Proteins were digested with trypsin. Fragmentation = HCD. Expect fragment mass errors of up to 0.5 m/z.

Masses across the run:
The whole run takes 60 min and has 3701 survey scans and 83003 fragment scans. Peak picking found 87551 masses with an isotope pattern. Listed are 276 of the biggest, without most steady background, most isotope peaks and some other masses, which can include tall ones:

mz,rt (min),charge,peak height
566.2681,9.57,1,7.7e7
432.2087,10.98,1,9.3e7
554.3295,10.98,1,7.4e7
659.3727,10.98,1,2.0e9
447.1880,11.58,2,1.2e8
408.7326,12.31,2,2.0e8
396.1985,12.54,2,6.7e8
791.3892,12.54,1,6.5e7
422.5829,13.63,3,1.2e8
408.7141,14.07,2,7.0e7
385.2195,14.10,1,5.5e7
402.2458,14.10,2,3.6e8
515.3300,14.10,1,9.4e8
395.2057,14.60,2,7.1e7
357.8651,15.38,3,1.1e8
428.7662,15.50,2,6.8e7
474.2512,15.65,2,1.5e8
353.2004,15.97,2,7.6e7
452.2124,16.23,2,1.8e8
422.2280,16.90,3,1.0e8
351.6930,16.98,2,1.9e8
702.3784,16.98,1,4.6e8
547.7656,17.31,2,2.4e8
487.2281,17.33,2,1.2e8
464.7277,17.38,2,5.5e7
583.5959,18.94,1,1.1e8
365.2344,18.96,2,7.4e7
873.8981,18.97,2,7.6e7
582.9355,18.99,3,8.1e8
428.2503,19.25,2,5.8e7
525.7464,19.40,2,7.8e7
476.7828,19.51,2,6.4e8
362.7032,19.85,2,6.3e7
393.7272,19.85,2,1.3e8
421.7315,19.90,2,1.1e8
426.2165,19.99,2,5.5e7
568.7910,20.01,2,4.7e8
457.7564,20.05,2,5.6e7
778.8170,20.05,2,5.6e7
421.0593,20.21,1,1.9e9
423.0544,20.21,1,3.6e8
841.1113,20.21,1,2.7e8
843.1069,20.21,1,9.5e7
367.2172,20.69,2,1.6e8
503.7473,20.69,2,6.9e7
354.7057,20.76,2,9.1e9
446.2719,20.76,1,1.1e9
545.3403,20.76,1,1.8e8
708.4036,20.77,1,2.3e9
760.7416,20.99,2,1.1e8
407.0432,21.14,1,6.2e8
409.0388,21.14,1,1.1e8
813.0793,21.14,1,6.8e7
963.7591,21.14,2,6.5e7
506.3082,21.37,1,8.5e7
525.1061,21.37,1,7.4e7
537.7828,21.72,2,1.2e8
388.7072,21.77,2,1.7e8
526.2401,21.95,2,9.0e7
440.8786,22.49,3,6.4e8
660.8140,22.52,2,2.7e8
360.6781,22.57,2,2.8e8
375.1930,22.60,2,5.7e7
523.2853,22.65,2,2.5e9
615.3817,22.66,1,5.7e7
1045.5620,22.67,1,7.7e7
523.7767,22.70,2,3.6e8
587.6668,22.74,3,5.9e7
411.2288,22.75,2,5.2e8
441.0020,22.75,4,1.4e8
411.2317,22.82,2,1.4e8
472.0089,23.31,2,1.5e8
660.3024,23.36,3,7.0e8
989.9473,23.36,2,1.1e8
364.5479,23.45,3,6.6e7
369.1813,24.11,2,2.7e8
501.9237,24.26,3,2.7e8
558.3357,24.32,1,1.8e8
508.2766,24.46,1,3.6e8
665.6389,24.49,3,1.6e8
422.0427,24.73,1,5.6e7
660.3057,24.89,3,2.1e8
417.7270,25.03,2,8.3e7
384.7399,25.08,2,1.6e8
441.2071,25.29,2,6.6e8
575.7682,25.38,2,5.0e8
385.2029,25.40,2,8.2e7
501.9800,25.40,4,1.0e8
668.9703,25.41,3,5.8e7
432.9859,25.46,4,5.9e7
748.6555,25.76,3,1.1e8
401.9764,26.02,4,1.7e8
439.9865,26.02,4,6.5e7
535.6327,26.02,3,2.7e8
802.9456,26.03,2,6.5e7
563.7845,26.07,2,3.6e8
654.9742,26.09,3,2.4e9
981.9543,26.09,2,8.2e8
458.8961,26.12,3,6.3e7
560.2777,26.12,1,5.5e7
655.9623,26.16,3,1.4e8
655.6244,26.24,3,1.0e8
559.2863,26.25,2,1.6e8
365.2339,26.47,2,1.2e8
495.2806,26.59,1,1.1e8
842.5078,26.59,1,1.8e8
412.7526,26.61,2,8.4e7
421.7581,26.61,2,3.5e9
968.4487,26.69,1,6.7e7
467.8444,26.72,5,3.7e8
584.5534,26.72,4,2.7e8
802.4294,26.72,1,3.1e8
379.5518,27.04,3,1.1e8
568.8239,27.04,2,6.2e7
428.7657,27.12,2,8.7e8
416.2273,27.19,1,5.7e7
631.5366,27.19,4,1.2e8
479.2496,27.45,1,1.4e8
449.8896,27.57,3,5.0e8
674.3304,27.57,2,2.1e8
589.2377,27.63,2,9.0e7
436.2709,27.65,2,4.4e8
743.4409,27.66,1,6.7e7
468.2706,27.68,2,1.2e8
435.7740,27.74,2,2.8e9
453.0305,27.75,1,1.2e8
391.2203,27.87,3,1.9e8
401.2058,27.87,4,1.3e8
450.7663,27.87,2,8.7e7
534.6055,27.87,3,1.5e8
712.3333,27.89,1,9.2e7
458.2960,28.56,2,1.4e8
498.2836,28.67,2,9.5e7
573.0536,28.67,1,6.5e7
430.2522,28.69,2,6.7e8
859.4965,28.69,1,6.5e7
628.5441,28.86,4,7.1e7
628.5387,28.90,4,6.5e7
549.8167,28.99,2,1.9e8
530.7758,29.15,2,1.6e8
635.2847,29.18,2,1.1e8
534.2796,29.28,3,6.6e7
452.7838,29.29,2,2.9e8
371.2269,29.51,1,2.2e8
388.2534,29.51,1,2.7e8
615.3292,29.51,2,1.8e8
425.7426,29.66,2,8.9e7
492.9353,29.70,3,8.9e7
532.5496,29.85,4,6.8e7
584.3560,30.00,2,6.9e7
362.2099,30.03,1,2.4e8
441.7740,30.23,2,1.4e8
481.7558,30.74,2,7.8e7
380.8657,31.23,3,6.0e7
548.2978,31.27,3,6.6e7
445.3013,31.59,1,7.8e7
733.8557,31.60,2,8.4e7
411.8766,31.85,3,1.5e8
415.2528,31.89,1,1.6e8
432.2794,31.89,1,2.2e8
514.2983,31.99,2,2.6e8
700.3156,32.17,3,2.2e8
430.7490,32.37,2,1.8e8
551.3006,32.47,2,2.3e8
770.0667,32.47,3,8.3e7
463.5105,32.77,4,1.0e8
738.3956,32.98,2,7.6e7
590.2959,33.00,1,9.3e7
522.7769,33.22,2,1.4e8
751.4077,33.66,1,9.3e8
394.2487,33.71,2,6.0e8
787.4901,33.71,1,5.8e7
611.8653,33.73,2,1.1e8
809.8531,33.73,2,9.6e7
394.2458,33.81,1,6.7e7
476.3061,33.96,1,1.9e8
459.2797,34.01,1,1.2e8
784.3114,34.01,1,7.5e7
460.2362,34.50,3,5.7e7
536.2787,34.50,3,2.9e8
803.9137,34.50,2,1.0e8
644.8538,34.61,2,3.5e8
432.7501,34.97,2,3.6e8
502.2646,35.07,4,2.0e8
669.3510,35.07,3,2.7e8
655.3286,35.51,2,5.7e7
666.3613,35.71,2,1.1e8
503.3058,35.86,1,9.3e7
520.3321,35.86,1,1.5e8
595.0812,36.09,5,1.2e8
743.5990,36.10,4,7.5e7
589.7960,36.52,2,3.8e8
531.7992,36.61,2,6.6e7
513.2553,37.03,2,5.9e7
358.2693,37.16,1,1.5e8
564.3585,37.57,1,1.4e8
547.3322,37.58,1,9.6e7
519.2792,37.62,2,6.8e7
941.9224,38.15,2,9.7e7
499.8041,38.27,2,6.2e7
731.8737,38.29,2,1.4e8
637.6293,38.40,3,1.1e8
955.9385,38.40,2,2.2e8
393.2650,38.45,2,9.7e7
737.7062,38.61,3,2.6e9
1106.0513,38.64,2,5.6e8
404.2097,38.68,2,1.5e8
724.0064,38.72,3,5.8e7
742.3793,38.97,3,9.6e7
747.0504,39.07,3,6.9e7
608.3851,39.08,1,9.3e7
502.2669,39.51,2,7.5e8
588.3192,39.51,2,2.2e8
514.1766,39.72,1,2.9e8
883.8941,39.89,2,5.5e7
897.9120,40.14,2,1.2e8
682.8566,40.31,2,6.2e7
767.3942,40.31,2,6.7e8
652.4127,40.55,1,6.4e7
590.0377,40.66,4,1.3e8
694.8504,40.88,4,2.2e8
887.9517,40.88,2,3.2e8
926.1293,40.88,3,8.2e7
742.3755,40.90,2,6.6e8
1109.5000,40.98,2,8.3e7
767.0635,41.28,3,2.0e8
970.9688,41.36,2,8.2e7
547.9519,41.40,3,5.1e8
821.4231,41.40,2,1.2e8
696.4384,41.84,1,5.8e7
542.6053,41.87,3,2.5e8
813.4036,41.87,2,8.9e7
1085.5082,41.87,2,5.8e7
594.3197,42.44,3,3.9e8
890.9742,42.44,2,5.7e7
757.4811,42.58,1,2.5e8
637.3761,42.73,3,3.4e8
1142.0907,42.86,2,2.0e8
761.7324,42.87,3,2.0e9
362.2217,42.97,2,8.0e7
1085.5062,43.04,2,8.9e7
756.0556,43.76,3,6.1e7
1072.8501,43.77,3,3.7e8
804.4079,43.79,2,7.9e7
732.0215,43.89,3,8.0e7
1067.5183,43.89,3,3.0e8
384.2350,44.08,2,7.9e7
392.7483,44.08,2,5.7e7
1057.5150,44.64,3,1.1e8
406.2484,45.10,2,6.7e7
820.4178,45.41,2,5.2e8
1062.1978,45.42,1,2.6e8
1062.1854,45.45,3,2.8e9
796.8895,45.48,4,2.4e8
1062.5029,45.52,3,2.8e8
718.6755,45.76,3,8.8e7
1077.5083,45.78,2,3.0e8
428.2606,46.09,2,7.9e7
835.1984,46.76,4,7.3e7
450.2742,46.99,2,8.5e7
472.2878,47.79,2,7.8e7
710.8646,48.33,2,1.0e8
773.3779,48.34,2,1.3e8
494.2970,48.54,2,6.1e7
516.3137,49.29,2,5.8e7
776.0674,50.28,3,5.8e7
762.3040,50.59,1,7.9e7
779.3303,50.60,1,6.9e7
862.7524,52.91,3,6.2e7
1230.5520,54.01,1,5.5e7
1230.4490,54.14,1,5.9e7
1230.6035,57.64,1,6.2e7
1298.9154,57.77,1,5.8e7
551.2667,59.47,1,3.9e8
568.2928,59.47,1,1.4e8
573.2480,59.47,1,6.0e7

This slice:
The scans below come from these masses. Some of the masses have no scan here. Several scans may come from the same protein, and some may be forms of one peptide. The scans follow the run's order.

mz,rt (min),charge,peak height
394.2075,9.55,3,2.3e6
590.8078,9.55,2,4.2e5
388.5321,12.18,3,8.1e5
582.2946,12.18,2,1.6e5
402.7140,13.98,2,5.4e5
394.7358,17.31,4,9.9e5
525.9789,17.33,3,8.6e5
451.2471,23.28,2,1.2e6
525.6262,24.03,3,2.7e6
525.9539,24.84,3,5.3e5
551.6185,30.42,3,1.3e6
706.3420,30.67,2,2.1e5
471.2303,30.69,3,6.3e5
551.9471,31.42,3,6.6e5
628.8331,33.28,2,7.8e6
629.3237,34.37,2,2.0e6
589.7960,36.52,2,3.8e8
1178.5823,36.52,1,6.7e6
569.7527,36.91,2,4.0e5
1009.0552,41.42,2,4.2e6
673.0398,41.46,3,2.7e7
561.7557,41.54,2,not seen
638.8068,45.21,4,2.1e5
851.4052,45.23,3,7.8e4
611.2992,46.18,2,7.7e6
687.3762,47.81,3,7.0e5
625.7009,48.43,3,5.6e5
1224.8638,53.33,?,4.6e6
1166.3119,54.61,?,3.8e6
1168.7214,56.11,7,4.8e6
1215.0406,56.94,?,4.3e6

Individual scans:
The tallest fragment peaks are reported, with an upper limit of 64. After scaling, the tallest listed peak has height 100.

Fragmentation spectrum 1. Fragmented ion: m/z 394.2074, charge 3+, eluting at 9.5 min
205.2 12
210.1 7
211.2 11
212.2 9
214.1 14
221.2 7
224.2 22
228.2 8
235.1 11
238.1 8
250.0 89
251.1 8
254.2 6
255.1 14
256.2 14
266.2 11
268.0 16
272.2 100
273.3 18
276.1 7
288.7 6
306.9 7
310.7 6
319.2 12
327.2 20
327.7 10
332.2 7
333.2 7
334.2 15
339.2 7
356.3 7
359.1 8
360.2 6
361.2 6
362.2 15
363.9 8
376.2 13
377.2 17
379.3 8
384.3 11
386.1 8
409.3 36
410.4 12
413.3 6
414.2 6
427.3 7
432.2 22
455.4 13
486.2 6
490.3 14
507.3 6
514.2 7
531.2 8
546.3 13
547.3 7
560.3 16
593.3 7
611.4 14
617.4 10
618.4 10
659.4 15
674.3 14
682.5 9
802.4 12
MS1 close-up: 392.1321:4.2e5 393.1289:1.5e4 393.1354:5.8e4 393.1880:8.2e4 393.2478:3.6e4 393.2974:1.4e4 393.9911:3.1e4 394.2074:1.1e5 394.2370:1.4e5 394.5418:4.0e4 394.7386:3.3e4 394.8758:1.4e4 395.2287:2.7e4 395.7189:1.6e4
Peptide: QLHQQHHPR
Confidence: 0.99
Alternative assignments: none found
Fragment ions: y2 (272.2); y3 (409.3); y3++ (205.2); y4 (546.3); y5 (674.3); y6 (802.4); b3 (379.3); b4 (507.3); b7++ (455.4); y2-NH3 (255.1); b3-NH3 (362.2); b5-H2O (617.4); a2 (214.1); y3 13C (410.4)

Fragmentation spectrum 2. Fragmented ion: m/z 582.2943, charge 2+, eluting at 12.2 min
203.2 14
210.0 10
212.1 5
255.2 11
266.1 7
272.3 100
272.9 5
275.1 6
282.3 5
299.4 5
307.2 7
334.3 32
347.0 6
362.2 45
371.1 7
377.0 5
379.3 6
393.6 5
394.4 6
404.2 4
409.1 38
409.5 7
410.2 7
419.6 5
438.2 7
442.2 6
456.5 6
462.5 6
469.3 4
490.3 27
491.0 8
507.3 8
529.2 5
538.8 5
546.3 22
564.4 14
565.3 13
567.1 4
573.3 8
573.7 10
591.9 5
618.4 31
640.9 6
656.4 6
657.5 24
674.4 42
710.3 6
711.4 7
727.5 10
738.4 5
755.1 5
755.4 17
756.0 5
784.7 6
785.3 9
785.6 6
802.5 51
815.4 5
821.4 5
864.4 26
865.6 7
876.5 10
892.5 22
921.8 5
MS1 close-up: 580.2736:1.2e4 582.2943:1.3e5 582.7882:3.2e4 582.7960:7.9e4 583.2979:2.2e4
Compared with scan 1, this peptide measures about 17.03 Da lighter. Recurring here: that scan's y2, y3, y4, y5 and y6. Shifted by that mass: scan 1's b3 to 362.2, b4 to 490.3.
Peptide: (-17.03)-QLHQQHHPR
Confidence: 0.99
Alternative assignments: none found
Fragment ions: y2 (272.3); y3 (409.1); y4 (546.3); y5 (674.4); y6 (802.5); b3 (362.2); b4 (490.3); b5 (618.4); b6 (755.4); b7 (892.5); y2-NH3 (255.2); y5-H2O (656.4); b6-NH3 (738.4); a3 (334.3); a7 (864.4)

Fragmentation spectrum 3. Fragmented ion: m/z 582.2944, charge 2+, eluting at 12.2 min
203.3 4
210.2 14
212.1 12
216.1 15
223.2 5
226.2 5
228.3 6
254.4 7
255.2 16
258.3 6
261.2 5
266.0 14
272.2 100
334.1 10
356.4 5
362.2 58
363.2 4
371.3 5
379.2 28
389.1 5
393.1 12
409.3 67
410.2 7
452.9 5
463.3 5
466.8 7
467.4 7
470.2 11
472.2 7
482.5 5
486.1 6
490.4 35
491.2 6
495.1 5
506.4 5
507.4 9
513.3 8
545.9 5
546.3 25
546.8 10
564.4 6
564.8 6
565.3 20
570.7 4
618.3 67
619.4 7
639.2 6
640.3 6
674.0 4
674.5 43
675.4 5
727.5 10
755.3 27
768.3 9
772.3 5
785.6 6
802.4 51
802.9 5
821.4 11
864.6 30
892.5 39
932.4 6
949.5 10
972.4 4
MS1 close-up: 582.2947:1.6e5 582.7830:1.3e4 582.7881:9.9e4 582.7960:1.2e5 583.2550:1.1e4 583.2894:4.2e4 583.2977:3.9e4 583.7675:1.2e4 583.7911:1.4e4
The same precursor as scan 2 and at about the same time. Shared peaks include scan 2's b5, b6, b7, y2, y3, y4, y5 and y6.
Peptide: (-17.03)-QLHQQHHPR
Confidence: 0.99
Alternative assignments: none found
Fragment ions: y2 (272.2); y3 (409.3); y4 (546.3); y5 (674.5); y6 (802.4); y7++ (470.2); b3 (362.2); b4 (490.4); b5 (618.3); b6 (755.3); b7 (892.5); y2-NH3 (255.2); b4-H2O (472.2); b8-NH3 (972.4); b3 13C (363.2); y3 13C (410.2); b4 13C (491.2); b5 13C (619.4); y5 13C (675.4)

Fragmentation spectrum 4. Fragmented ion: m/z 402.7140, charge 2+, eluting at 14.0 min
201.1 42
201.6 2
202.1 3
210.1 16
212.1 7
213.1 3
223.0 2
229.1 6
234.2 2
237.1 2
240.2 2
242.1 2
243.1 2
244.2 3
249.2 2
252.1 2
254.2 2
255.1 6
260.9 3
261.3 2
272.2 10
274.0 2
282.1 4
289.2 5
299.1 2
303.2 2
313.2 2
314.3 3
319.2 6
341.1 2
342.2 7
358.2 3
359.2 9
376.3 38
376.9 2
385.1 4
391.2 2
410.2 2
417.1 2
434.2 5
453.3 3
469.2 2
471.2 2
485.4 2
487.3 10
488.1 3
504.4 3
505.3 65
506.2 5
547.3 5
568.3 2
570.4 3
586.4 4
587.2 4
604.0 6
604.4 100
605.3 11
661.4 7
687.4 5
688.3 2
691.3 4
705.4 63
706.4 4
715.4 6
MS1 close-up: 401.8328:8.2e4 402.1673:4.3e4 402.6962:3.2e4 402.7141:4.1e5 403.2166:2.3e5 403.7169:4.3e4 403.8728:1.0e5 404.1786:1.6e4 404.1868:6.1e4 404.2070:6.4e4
Peptide: VTVESNR
Confidence: 0.99
Alternative assignments: none found
Fragment ions: y2 (289.2); y3 (376.3); y4 (505.3); y5 (604.4); y6 (705.4); b2 (201.1); y3-H2O (358.2); y3-NH3 (359.2); y4-H2O (487.3); y5-H2O (586.4); y6-H2O (687.4); a3 or y2-NH3 (272.2); y4-H2O 13C (488.1); y4 13C (506.2); y5 13C (605.3); y6-H2O 13C (688.3); y6 13C (706.4)

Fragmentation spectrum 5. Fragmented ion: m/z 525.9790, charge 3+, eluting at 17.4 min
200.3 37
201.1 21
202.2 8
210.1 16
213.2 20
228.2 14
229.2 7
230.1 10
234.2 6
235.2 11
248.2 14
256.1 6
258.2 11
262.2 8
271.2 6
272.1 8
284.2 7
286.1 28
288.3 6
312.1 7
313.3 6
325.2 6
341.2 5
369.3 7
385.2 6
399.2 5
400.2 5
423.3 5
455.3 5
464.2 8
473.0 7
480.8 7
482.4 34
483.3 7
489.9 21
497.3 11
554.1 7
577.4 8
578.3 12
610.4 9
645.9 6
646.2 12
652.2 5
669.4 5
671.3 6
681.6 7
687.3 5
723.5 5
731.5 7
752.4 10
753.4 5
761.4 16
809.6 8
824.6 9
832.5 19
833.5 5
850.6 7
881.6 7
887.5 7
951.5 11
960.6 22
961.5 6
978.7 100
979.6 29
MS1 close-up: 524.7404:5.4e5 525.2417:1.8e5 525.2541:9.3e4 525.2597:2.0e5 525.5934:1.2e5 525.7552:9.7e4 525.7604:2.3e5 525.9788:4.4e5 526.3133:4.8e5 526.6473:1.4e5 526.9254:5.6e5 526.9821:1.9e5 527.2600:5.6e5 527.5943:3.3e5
Peptide: GQ(+0.98)VLAKPGTIKPHTK
Confidence: 0.95
Alternative assignments: none found
Fragment ions: y2 (248.2); y3 (385.2); y4 (482.4); y5 (610.4); y6 (723.5); y7 (824.6); y8 (881.6); y9 (978.7); y9++ (489.9); y10++ (554.1); y12++ (646.2); b3 (286.1); b4 (399.2); b4++ (200.3); b8 (752.4); y2-H2O (230.1); y9-H2O (960.6); a3 (258.2); y13+++ or y4-H2O (464.2); y4 13C (483.3); b8 13C (753.4); y9-H2O 13C (961.5); y9 13C (979.6)

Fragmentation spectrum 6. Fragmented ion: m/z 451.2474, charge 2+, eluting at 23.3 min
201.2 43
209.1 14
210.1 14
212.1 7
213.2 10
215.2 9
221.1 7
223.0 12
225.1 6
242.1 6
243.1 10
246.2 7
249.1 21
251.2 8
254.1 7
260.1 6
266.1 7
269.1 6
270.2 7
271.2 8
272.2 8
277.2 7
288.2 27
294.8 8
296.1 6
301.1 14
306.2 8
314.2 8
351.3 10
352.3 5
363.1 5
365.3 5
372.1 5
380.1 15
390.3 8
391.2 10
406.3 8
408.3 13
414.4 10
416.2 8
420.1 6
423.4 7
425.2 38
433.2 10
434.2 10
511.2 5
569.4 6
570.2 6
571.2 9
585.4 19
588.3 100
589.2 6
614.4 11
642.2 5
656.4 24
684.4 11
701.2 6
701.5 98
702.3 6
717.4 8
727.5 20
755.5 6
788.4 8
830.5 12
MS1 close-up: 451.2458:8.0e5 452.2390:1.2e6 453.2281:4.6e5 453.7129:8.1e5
Peptide: AELYHLR
Confidence: 0.99
Alternative assignments: none found
Fragment ions: y2 (288.2); y3 (425.2); y4 (588.3); y4++ (294.8); y5 (701.5); y5++ (351.3); y6 (830.5); b2 (201.2); b3 (314.2); b5 (614.4); b6 (727.5); y2-H2O (270.2); y2-NH3 (271.2); y3-NH3 (408.3); y5-NH3 (684.4); b3-H2O (296.1); y4 13C (589.2); y5 13C (702.3)

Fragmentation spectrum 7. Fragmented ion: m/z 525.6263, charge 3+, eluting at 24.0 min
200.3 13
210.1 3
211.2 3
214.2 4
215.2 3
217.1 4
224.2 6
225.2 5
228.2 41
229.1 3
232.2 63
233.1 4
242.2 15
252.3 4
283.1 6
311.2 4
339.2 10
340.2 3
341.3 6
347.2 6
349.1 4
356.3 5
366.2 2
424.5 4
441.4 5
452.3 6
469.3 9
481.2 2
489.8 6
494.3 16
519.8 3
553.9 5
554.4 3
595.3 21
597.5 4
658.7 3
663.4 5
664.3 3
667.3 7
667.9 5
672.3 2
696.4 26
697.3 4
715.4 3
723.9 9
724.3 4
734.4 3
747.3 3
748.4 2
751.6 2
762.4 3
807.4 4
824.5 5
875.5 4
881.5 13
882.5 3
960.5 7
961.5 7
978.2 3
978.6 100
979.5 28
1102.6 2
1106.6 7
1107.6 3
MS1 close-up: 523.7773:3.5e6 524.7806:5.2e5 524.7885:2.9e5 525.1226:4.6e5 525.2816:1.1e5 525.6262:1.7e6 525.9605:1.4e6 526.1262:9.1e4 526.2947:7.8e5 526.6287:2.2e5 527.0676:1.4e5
Peptide: KLNIKPGQTTFDGR
Confidence: 0.99
Alternative assignments: none found
Fragment ions: y2 (232.2); y3 (347.2); y4 (494.3); y5 (595.3); y6 (696.4); y7 (824.5); y8 (881.5); y9 (978.6); y9++ (489.8); y10 (1106.6); y10++ (553.9); y12++ (667.3); y13++ (723.9); b2 (242.2); b3 (356.3); b4 (469.3); b5 (597.5); b7 (751.6); b12++ (672.3); b2-H2O (224.2); b3-NH3 (339.2); b4-NH3 (452.3); y6 13C (697.3); y8 13C (882.5); y9 13C (979.5); y10 13C (1107.6)

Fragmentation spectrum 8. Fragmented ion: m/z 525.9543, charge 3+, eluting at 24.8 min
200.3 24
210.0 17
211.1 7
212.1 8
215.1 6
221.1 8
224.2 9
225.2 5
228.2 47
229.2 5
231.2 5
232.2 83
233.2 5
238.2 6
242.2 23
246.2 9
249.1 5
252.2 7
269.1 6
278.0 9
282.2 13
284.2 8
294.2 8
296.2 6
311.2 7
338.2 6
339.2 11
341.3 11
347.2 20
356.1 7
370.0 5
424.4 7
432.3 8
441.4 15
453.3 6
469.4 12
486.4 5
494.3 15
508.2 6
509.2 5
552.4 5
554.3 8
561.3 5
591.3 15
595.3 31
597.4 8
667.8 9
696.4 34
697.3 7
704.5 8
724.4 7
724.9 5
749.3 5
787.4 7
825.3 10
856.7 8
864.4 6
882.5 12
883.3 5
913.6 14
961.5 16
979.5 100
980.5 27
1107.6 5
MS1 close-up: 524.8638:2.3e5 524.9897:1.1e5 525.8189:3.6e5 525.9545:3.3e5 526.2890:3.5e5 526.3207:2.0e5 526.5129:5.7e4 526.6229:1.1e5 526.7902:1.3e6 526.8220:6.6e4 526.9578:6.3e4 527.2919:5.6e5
Relative to scan 7, the neutral mass is about 0.98 Da heavier. Shared peaks include scan 7's b5, y2, y3, y4, y5, y6, y10++ and y12++.
Peptide: KLNIKPGQ(+0.98)TTFDGR
Confidence: 0.98
Alternative assignments: none found
Fragment ions: y2 (232.2); y3 (347.2); y4 (494.3); y5 (595.3); y6 (696.4); y7 (825.3); y8 (882.5); y9 (979.5); y10 (1107.6); y10++ (554.3); y12++ (667.8); y13++ (724.4); b2 (242.2); b4 (469.4); b5 (597.4); y2-NH3 (215.1); y8-H2O (864.4); y9-H2O (961.5); b2-H2O (224.2); b3-H2O (338.2); b3-NH3 (339.2); y6 13C (697.3); y8 13C (883.3); y9 13C (980.5)

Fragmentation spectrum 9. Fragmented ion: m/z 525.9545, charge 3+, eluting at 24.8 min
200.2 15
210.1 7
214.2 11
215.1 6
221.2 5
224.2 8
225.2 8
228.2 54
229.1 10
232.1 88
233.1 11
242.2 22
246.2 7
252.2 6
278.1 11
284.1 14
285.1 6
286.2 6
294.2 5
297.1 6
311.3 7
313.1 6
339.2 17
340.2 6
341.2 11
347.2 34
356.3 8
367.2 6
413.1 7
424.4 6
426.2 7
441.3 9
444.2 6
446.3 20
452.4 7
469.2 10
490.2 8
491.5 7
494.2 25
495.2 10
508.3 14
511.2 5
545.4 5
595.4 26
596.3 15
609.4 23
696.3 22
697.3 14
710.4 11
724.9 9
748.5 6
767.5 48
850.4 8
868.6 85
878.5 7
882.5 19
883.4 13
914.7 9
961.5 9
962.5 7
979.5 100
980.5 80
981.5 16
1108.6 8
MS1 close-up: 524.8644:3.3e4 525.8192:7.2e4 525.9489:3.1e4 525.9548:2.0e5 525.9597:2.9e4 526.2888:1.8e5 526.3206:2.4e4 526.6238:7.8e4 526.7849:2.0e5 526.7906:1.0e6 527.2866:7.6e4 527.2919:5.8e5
The same precursor as scan 8 and at about the same time. Recurring here: that scan's y2, y3, y4, y5, y6, y8, y9 and y13++.
Peptide: KLNIKPGQ(+0.98)TTFDGR
Confidence: 0.95
Alternative assignments: none found
Fragment ions: y2 (232.1); y3 (347.2); y4 (494.2); y5 (595.4); y6 (696.3); y7++ (413.1); y8 (882.5); y9 (979.5); y9++ (490.2); y13++ (724.9); b2 (242.2); b3 (356.3); b4 (469.2); y10-H2O++ (545.4); b2-H2O (224.2); b2-NH3 (225.2); b3-NH3 (339.2); b4-NH3 (452.4); a2 (214.2); y4 13C (495.2); y8 13C (883.4); y9 13C (980.5)

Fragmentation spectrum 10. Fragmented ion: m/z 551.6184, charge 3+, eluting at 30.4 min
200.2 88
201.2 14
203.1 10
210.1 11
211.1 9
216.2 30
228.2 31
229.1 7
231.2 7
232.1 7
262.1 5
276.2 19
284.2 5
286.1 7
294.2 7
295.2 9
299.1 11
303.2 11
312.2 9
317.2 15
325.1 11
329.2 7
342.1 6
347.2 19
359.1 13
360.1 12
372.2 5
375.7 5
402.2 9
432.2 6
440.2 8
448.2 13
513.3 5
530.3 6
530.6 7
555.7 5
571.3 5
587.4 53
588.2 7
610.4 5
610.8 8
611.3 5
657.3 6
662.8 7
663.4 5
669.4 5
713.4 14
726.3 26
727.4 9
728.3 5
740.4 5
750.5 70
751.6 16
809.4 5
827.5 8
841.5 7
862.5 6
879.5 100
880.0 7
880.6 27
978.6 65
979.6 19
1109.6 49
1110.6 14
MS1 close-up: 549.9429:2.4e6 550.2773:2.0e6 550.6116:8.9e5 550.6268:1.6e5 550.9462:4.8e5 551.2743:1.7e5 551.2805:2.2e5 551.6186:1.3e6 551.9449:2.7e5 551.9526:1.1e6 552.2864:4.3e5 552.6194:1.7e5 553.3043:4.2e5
Peptide: NLTSQMVEYGQVKR
Confidence: 0.99
Alternative assignments: none found
Fragment ions: y2 (303.2); y3 (402.2); y4 (530.3); y5 (587.4); y6 (750.5); y7 (879.5); y7++ (440.2); y8 (978.6); y9 (1109.6); y11++ (662.8); y12++ (713.4); b2 (228.2); b3 (329.2); y7-NH3 (862.5); y10-H2O++ (610.4); b2-H2O (210.1); b3-NH3 (312.2); b6-H2O (657.3); a2 (200.2); y5 13C (588.2); y6 13C (751.6); y8 13C (979.6); y9 13C (1110.6)

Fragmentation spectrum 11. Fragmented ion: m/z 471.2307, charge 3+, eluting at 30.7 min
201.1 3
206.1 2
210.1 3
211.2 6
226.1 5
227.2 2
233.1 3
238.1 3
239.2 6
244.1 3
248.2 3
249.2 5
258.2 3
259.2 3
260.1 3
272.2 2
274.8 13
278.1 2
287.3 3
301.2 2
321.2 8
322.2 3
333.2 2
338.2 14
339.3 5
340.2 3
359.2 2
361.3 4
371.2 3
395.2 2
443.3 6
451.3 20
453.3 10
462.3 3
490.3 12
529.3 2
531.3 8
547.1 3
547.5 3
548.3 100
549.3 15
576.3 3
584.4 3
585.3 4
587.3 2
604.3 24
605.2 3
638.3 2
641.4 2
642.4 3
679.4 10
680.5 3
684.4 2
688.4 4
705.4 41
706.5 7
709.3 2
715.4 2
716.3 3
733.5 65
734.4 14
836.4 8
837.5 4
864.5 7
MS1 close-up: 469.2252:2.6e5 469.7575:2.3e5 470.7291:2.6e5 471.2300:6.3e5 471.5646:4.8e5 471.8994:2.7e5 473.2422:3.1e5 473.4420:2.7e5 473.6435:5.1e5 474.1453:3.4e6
Peptide: RGFEGGQ(+0.98)MPLYR
Confidence: 0.98
Alternative assignments: none found
Fragment ions: y2 (338.2); y3 (451.3); y4 (548.3); y5 (679.4); b3 (361.3); b4 (490.3); b6 (604.3); b7 (733.5); b8 (864.5); y2-NH3 (321.2); y4-NH3 (531.3); b7-H2O (715.4); a3 (333.2); a7 (705.4); y4 13C (549.3); b6 13C (605.2); y5 13C (680.5); b7 13C (734.4)

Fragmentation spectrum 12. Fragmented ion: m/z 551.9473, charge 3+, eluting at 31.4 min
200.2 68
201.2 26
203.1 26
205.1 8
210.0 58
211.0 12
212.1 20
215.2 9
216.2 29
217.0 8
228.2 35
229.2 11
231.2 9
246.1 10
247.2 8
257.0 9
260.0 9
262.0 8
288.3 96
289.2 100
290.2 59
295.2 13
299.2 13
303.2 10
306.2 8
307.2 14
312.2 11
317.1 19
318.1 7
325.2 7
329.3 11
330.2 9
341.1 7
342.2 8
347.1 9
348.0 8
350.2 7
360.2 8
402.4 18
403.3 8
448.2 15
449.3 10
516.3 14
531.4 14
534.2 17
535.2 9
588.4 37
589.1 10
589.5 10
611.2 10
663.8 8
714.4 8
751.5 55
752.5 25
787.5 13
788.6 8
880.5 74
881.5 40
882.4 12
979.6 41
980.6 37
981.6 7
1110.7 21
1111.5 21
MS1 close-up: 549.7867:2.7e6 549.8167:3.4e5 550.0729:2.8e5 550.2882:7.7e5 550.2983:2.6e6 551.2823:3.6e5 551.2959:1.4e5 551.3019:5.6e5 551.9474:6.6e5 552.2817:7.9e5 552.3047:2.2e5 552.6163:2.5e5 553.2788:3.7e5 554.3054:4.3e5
Compared with scan 10, this peptide measures about 0.99 Da heavier. Shared peaks include scan 10's b2, b3, y2 and y3.
Peptide: NLTSQMVEYGQ(+0.98)VKR
Confidence: 0.98
Alternative assignments: none found
Fragment ions: y2 (303.2); y3 (402.4); y4 (531.4); y5 (588.4); y6 (751.5); y7 (880.5); y8 (979.6); y9 (1110.7); y11++ (663.8); b2 (228.2); b3 (329.3); b3-NH3 (312.2); a2 (200.2); a5 (516.3); y6 13C (752.5); y7 13C (881.5)

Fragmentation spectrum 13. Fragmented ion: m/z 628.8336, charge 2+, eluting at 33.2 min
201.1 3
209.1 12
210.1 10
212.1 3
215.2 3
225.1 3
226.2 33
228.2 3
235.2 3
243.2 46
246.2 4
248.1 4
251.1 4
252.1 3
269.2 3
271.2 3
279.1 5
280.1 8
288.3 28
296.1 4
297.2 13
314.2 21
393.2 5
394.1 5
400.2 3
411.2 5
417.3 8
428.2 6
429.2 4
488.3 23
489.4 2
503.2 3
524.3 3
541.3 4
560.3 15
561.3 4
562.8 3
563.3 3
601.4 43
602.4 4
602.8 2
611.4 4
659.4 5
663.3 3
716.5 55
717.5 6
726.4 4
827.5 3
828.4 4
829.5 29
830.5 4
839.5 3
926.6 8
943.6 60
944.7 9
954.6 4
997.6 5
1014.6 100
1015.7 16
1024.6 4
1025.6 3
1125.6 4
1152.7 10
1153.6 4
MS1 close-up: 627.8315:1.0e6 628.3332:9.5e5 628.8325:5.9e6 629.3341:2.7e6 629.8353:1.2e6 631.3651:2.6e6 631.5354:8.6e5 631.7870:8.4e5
Peptide: NQANLDLAEIR
Confidence: 0.99
Alternative assignments: none found
Fragment ions: y2 (288.3); y3 (417.3); y4 (488.3); y5 (601.4); y6 (716.5); y7 (829.5); y8 (943.6); y9 (1014.6); b2 (243.2); b3 (314.2); b4 (428.2); b5 (541.3); y8-NH3 (926.6); y9-NH3 (997.6); y10-NH3 (1125.6); b2-H2O (225.1); b2-NH3 (226.2); b3-H2O (296.1); b3-NH3 (297.2); b4-NH3 (411.2); b5-NH3 (524.3); a2 (215.2); y4 13C (489.4); y5 13C (602.4); y6 13C (717.5); y7 13C (830.5); y8 13C (944.7); y9 13C (1015.7)

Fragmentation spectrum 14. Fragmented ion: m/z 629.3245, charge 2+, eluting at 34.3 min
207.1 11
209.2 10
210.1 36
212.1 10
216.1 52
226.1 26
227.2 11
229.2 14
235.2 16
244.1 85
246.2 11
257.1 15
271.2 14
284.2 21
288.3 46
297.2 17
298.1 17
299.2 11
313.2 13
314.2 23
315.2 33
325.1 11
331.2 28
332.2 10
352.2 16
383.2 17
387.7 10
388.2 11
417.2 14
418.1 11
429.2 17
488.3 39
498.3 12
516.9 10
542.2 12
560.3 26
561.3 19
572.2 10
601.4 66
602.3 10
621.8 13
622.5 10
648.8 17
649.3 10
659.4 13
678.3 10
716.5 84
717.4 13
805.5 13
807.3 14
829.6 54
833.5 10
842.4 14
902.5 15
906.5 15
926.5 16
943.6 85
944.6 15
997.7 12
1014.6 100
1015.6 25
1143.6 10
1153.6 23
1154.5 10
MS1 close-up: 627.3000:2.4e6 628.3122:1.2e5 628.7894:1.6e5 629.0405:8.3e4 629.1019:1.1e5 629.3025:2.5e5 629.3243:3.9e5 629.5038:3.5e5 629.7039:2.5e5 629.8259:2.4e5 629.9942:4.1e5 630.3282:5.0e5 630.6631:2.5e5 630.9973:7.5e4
Compared with scan 13, the neutral mass is about 0.98 Da heavier. The peaks in common include scan 13's y2, y3, y4, y5, y6, y7, y8 and y9.
Peptide: NQ(+0.98)ANLDLAEIR
Confidence: 0.80
Alternative assignments: N(+0.98)QANLDLAEIR [0.15]
The fragments leave the site open.
Fragment ions for the first candidate: y2 (288.3); y3 (417.2); y4 (488.3); y5 (601.4); y6 (716.5); y7 (829.6); y8 (943.6); y9 (1014.6); y10 (1143.6); b2 (244.1); b3 (315.2); b4 (429.2); b5 (542.2); y2-NH3 (271.2); y8-NH3 (926.5); b2-H2O (226.1); b3-H2O (297.2); a2 (216.1); y5 13C (602.3); y6 13C (717.4); y8 13C (944.6); y9 13C (1015.6)

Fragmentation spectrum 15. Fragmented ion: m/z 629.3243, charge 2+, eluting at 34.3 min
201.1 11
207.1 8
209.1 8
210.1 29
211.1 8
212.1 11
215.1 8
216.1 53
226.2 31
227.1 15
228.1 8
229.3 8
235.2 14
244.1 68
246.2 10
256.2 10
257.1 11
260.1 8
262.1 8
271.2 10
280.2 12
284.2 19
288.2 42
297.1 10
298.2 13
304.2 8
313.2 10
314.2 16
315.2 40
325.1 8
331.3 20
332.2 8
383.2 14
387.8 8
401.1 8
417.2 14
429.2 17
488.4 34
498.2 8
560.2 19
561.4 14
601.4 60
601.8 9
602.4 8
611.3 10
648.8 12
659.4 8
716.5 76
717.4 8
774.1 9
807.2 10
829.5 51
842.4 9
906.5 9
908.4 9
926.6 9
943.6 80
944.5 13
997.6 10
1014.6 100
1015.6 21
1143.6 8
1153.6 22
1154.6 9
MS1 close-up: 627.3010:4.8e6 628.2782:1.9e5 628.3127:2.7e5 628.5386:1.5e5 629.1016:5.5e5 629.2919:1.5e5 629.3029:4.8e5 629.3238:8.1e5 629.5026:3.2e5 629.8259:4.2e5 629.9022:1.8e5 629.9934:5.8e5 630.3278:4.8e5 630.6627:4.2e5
Relative to scan 13, the neutral mass is about 0.98 Da heavier. Recurring here: scan 13's y2, y3, y4, y5, y6, y7, y8 and y9.
Peptide: NQ(+0.98)ANLDLAEIR
Confidence: 0.65
Alternative assignments: N(+0.98)QANLDLAEIR [0.25]; NQAN(+0.98)LDLAEIR [0.05]
The fragments leave the site open.
Fragment ions for the first candidate: y2 (288.2); y3 (417.2); y4 (488.4); y5 (601.4); y6 (716.5); y7 (829.5); y8 (943.6); y9 (1014.6); y10 (1143.6); b2 (244.1); b3 (315.2); b4 (429.2); y2-NH3 (271.2); y8-NH3 (926.6); y9-NH3 (997.6); b2-H2O (226.2); b3-H2O (297.1); b3-NH3 (298.2); a2 (216.1); a4 (401.1); y6 13C (717.4); y8 13C (944.5); y9 13C (1015.6)

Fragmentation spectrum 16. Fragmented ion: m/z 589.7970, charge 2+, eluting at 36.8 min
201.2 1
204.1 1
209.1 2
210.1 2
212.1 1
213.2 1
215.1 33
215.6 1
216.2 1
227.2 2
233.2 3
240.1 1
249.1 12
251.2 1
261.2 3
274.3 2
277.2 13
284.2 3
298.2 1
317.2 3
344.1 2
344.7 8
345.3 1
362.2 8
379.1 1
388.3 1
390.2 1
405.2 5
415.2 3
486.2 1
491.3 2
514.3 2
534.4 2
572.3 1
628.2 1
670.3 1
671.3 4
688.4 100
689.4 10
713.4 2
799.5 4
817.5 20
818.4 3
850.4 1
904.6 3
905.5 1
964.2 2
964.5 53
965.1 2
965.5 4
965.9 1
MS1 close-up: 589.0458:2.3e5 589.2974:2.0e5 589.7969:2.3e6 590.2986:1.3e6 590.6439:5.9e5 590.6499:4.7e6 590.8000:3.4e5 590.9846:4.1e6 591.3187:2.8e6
Peptide: TLFEPGEMVR
Confidence: 0.99
Alternative assignments: none found
Fragment ions: y2 (274.3); y3 (405.2); y4 (534.4); y6 (688.4); y6++ (344.7); y7 (817.5); y8 (964.5); b2 (215.1); b3 (362.2); y6-NH3 (671.3); y7-H2O (799.5); y6 13C (689.4); y7 13C (818.4)

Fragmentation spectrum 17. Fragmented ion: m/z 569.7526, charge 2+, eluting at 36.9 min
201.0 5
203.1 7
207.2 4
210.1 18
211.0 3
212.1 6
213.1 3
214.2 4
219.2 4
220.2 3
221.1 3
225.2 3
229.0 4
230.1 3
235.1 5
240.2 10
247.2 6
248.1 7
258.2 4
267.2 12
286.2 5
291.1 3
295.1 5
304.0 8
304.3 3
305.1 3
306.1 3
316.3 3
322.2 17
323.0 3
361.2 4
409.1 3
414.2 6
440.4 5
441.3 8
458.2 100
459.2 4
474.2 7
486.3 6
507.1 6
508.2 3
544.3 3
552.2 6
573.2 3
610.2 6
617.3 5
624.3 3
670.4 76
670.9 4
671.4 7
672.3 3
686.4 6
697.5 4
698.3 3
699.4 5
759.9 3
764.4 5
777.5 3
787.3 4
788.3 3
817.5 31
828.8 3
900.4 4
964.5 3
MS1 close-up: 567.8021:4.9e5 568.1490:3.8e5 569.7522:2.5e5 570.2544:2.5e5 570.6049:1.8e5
Peptide: SSM(+15.99)FPDPWR
Confidence: 0.99
Alternative assignments: none found
Fragment ions: y2 (361.2); y3 (458.2); y4 (573.2); y5 (670.4); y6 (817.5); b3 (322.2); y3 13C (459.2)

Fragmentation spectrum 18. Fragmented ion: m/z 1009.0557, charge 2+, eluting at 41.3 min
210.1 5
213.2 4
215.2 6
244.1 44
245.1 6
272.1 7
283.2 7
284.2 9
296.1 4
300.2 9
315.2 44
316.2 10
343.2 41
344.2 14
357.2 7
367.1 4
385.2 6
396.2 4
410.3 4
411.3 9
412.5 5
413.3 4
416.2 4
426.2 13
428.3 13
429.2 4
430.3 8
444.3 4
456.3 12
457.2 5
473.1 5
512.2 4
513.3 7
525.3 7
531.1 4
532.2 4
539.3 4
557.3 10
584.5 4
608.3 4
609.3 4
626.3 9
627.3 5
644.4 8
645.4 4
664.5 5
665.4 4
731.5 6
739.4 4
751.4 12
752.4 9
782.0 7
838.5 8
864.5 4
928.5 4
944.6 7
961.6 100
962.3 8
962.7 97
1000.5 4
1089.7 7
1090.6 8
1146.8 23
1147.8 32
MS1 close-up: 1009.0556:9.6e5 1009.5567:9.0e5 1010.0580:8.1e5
Peptide: AGDVITSLNGKPISSFAALR
Confidence: 0.99
Alternative assignments: none found
Fragment ions: y4 (430.3); y6 (664.5); y7 (751.4); y8 (864.5); y9 (961.6); y10 (1089.7); y11 (1146.8); b3 (244.1); b4 (343.2); b5 (456.3); b6 (557.3); b7 (644.4); b10 (928.5); y9-NH3 (944.6); b6-H2O (539.3); b7-H2O (626.3); b8-H2O (739.4); a4 (315.2); a5 (428.3); b5 13C (457.2); b7 13C (645.4)

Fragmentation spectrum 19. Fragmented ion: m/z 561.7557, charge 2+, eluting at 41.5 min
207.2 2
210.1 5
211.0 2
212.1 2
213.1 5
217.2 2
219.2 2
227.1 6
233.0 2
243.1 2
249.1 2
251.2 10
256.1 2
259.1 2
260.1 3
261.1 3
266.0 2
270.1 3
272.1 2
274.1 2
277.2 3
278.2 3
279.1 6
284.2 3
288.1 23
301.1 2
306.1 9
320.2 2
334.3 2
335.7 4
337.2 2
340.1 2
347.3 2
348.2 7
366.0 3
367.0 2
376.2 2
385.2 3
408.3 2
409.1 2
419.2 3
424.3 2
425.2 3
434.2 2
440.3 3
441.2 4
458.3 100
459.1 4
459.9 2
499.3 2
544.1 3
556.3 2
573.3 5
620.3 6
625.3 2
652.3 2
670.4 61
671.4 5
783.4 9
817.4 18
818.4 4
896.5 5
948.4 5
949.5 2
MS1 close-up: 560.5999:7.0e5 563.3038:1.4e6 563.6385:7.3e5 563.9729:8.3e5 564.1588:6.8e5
Relative to scan 17, the neutral mass is about 15.99 Da lighter. The peaks in common include scan 17's y3, y4, y5 and y6. Shifted by that mass: scan 17's b3 to 306.1.
Peptide: SSMFPDPWR
Confidence: 0.99
Alternative assignments: none found
Fragment ions: y3 (458.3); y4 (573.3); y5 (670.4); y5++ (335.7); y6 (817.4); b3 (306.1); y3-H2O (440.3); y3-NH3 (441.2); b3-H2O (288.1); a4 (425.2); y3 13C (459.1); y5 13C (671.4); y6 13C (818.4)

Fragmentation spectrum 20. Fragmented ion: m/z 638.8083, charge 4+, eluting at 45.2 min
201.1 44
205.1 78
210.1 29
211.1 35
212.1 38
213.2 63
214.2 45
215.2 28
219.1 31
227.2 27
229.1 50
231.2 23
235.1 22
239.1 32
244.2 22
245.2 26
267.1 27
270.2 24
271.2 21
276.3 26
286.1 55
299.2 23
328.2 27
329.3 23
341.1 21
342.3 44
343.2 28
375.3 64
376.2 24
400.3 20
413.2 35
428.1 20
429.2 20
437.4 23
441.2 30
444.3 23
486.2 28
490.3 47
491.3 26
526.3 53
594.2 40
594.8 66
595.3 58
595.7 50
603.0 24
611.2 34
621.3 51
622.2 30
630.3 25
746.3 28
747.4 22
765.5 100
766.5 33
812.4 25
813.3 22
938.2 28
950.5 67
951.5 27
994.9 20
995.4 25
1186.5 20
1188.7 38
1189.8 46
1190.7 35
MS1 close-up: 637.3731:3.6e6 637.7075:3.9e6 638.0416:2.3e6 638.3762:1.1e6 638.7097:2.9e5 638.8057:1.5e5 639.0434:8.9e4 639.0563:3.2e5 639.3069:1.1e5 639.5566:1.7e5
Peptide: FGIDMNTDHTLEEVGKQFDVTR
Confidence: 0.90
Alternative assignments: none found
Fragment ions: y2 (276.3); y3 (375.3); y4 (490.3); y6 (765.5); y8 (950.5); y16++ (938.2); y17++ (995.4); b2 (205.1); b21++ (1189.8); y6 13C (766.5); y8 13C (951.5)

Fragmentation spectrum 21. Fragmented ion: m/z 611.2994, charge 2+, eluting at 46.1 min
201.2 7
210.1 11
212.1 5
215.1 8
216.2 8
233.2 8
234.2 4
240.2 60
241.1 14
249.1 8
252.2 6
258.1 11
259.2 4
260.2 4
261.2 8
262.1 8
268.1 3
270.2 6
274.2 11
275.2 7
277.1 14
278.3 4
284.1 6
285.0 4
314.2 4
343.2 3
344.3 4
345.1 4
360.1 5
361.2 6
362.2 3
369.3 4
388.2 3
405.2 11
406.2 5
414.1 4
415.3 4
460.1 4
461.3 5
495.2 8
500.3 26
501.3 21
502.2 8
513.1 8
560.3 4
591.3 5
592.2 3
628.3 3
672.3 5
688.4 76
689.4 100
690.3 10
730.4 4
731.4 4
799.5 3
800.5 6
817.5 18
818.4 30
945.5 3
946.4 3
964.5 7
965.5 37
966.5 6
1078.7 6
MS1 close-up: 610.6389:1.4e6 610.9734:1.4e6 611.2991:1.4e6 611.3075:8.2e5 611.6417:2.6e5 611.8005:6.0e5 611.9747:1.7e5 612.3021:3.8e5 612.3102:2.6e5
Peptide: not identified

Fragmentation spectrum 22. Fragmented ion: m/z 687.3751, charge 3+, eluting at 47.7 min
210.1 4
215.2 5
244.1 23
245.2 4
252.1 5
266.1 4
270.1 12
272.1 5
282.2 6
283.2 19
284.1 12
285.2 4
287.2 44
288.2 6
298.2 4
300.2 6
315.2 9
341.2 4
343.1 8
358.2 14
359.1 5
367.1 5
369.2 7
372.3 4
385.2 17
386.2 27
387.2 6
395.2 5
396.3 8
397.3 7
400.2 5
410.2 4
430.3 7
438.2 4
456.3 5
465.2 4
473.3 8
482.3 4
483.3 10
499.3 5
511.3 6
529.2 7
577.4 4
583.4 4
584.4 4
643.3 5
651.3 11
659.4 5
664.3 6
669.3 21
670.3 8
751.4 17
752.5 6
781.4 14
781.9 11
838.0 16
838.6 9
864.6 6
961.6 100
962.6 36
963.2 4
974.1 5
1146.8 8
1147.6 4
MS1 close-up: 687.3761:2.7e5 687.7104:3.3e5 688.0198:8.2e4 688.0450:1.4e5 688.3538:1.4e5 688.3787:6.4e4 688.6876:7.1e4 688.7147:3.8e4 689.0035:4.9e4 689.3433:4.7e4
Against scan 18, the neutral mass is about 43.01 Da heavier. The peaks in common include scan 18's y4, y7, y8, y9 and y11. Moved by the same mass: that scan's b3 to 287.2, b4 to 386.2, b5 to 499.3.
Peptide: (+43.01)-AGDVITSLNGKPISSFAALR
Confidence: 0.85
Alternative assignments: none found
Fragment ions: y4 (430.3); y5 (577.4); y7 (751.4); y8 (864.6); y9 (961.6); y11 (1146.8); y15++ (781.4); y16++ (838.0); b3 (287.2); b4 (386.2); b5 (499.3); b7-H2O (669.3); b3-NH3 or y2-H2O (270.1); a4 or y10-H2O+++ (358.2); b4 13C (387.2); b7-H2O 13C (670.3); y7 13C (752.5); y9 13C (962.6); y11 13C (1147.6)

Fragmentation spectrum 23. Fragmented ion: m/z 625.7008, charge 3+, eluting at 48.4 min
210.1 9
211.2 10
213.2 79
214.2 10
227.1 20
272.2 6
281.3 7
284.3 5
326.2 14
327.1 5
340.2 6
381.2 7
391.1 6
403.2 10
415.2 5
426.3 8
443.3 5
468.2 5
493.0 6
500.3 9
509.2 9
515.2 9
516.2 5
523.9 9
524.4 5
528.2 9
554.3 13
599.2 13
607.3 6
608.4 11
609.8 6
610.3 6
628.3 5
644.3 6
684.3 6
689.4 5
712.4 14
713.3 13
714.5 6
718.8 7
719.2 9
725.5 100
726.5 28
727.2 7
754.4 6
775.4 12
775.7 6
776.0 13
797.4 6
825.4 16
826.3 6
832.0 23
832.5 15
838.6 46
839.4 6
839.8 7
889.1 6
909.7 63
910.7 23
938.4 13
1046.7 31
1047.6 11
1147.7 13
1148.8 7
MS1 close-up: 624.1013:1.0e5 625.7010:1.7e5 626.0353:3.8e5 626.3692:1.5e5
Peptide: VLLICDATHALPIQVLR
Confidence: 0.99
Alternative assignments: none found
Fragment ions: y5 (628.3); y6 (725.5); y7 (838.6); y8 (909.7); y9 (1046.7); y9++ (523.9); y10 (1147.7); y13++ (719.2); y14++ (775.4); y15++ (832.0); b2 (213.2); b3 (326.2); b8++ (415.2); y6 13C (726.5); y8 13C (910.7); y9 13C (1047.6); y10 13C (1148.8)

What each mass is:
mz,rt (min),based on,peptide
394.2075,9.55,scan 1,QLHQQHHPR
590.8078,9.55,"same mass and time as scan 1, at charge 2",QLHQQHHPR
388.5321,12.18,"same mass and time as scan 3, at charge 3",(-17.03)-QLHQQHHPR
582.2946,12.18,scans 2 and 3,(-17.03)-QLHQQHHPR
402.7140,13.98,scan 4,VTVESNR
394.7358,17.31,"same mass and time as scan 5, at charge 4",GQ(+0.98)VLAKPGTIKPHTK
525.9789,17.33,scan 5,GQ(+0.98)VLAKPGTIKPHTK
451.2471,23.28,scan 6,AELYHLR
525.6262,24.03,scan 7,KLNIKPGQTTFDGR
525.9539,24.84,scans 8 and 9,KLNIKPGQ(+0.98)TTFDGR
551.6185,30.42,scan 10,NLTSQMVEYGQVKR
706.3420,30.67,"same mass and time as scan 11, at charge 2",RGFEGGQ(+0.98)MPLYR
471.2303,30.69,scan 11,RGFEGGQ(+0.98)MPLYR
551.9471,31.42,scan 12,NLTSQMVEYGQ(+0.98)VKR
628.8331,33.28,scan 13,NQANLDLAEIR
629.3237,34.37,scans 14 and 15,NQ(+0.98)ANLDLAEIR (site uncertain)
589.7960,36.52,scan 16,TLFEPGEMVR
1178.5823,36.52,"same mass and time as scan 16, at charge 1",TLFEPGEMVR
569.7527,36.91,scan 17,SSM(+15.99)FPDPWR
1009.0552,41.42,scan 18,AGDVITSLNGKPISSFAALR
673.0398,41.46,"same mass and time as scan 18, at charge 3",AGDVITSLNGKPISSFAALR
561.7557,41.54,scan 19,SSMFPDPWR
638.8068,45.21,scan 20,FGIDMNTDHTLEEVGKQFDVTR
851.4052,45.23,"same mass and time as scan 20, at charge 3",FGIDMNTDHTLEEVGKQFDVTR
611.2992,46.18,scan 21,unlabelled
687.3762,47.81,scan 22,(+43.01)-AGDVITSLNGKPISSFAALR
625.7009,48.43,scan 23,VLLICDATHALPIQVLR
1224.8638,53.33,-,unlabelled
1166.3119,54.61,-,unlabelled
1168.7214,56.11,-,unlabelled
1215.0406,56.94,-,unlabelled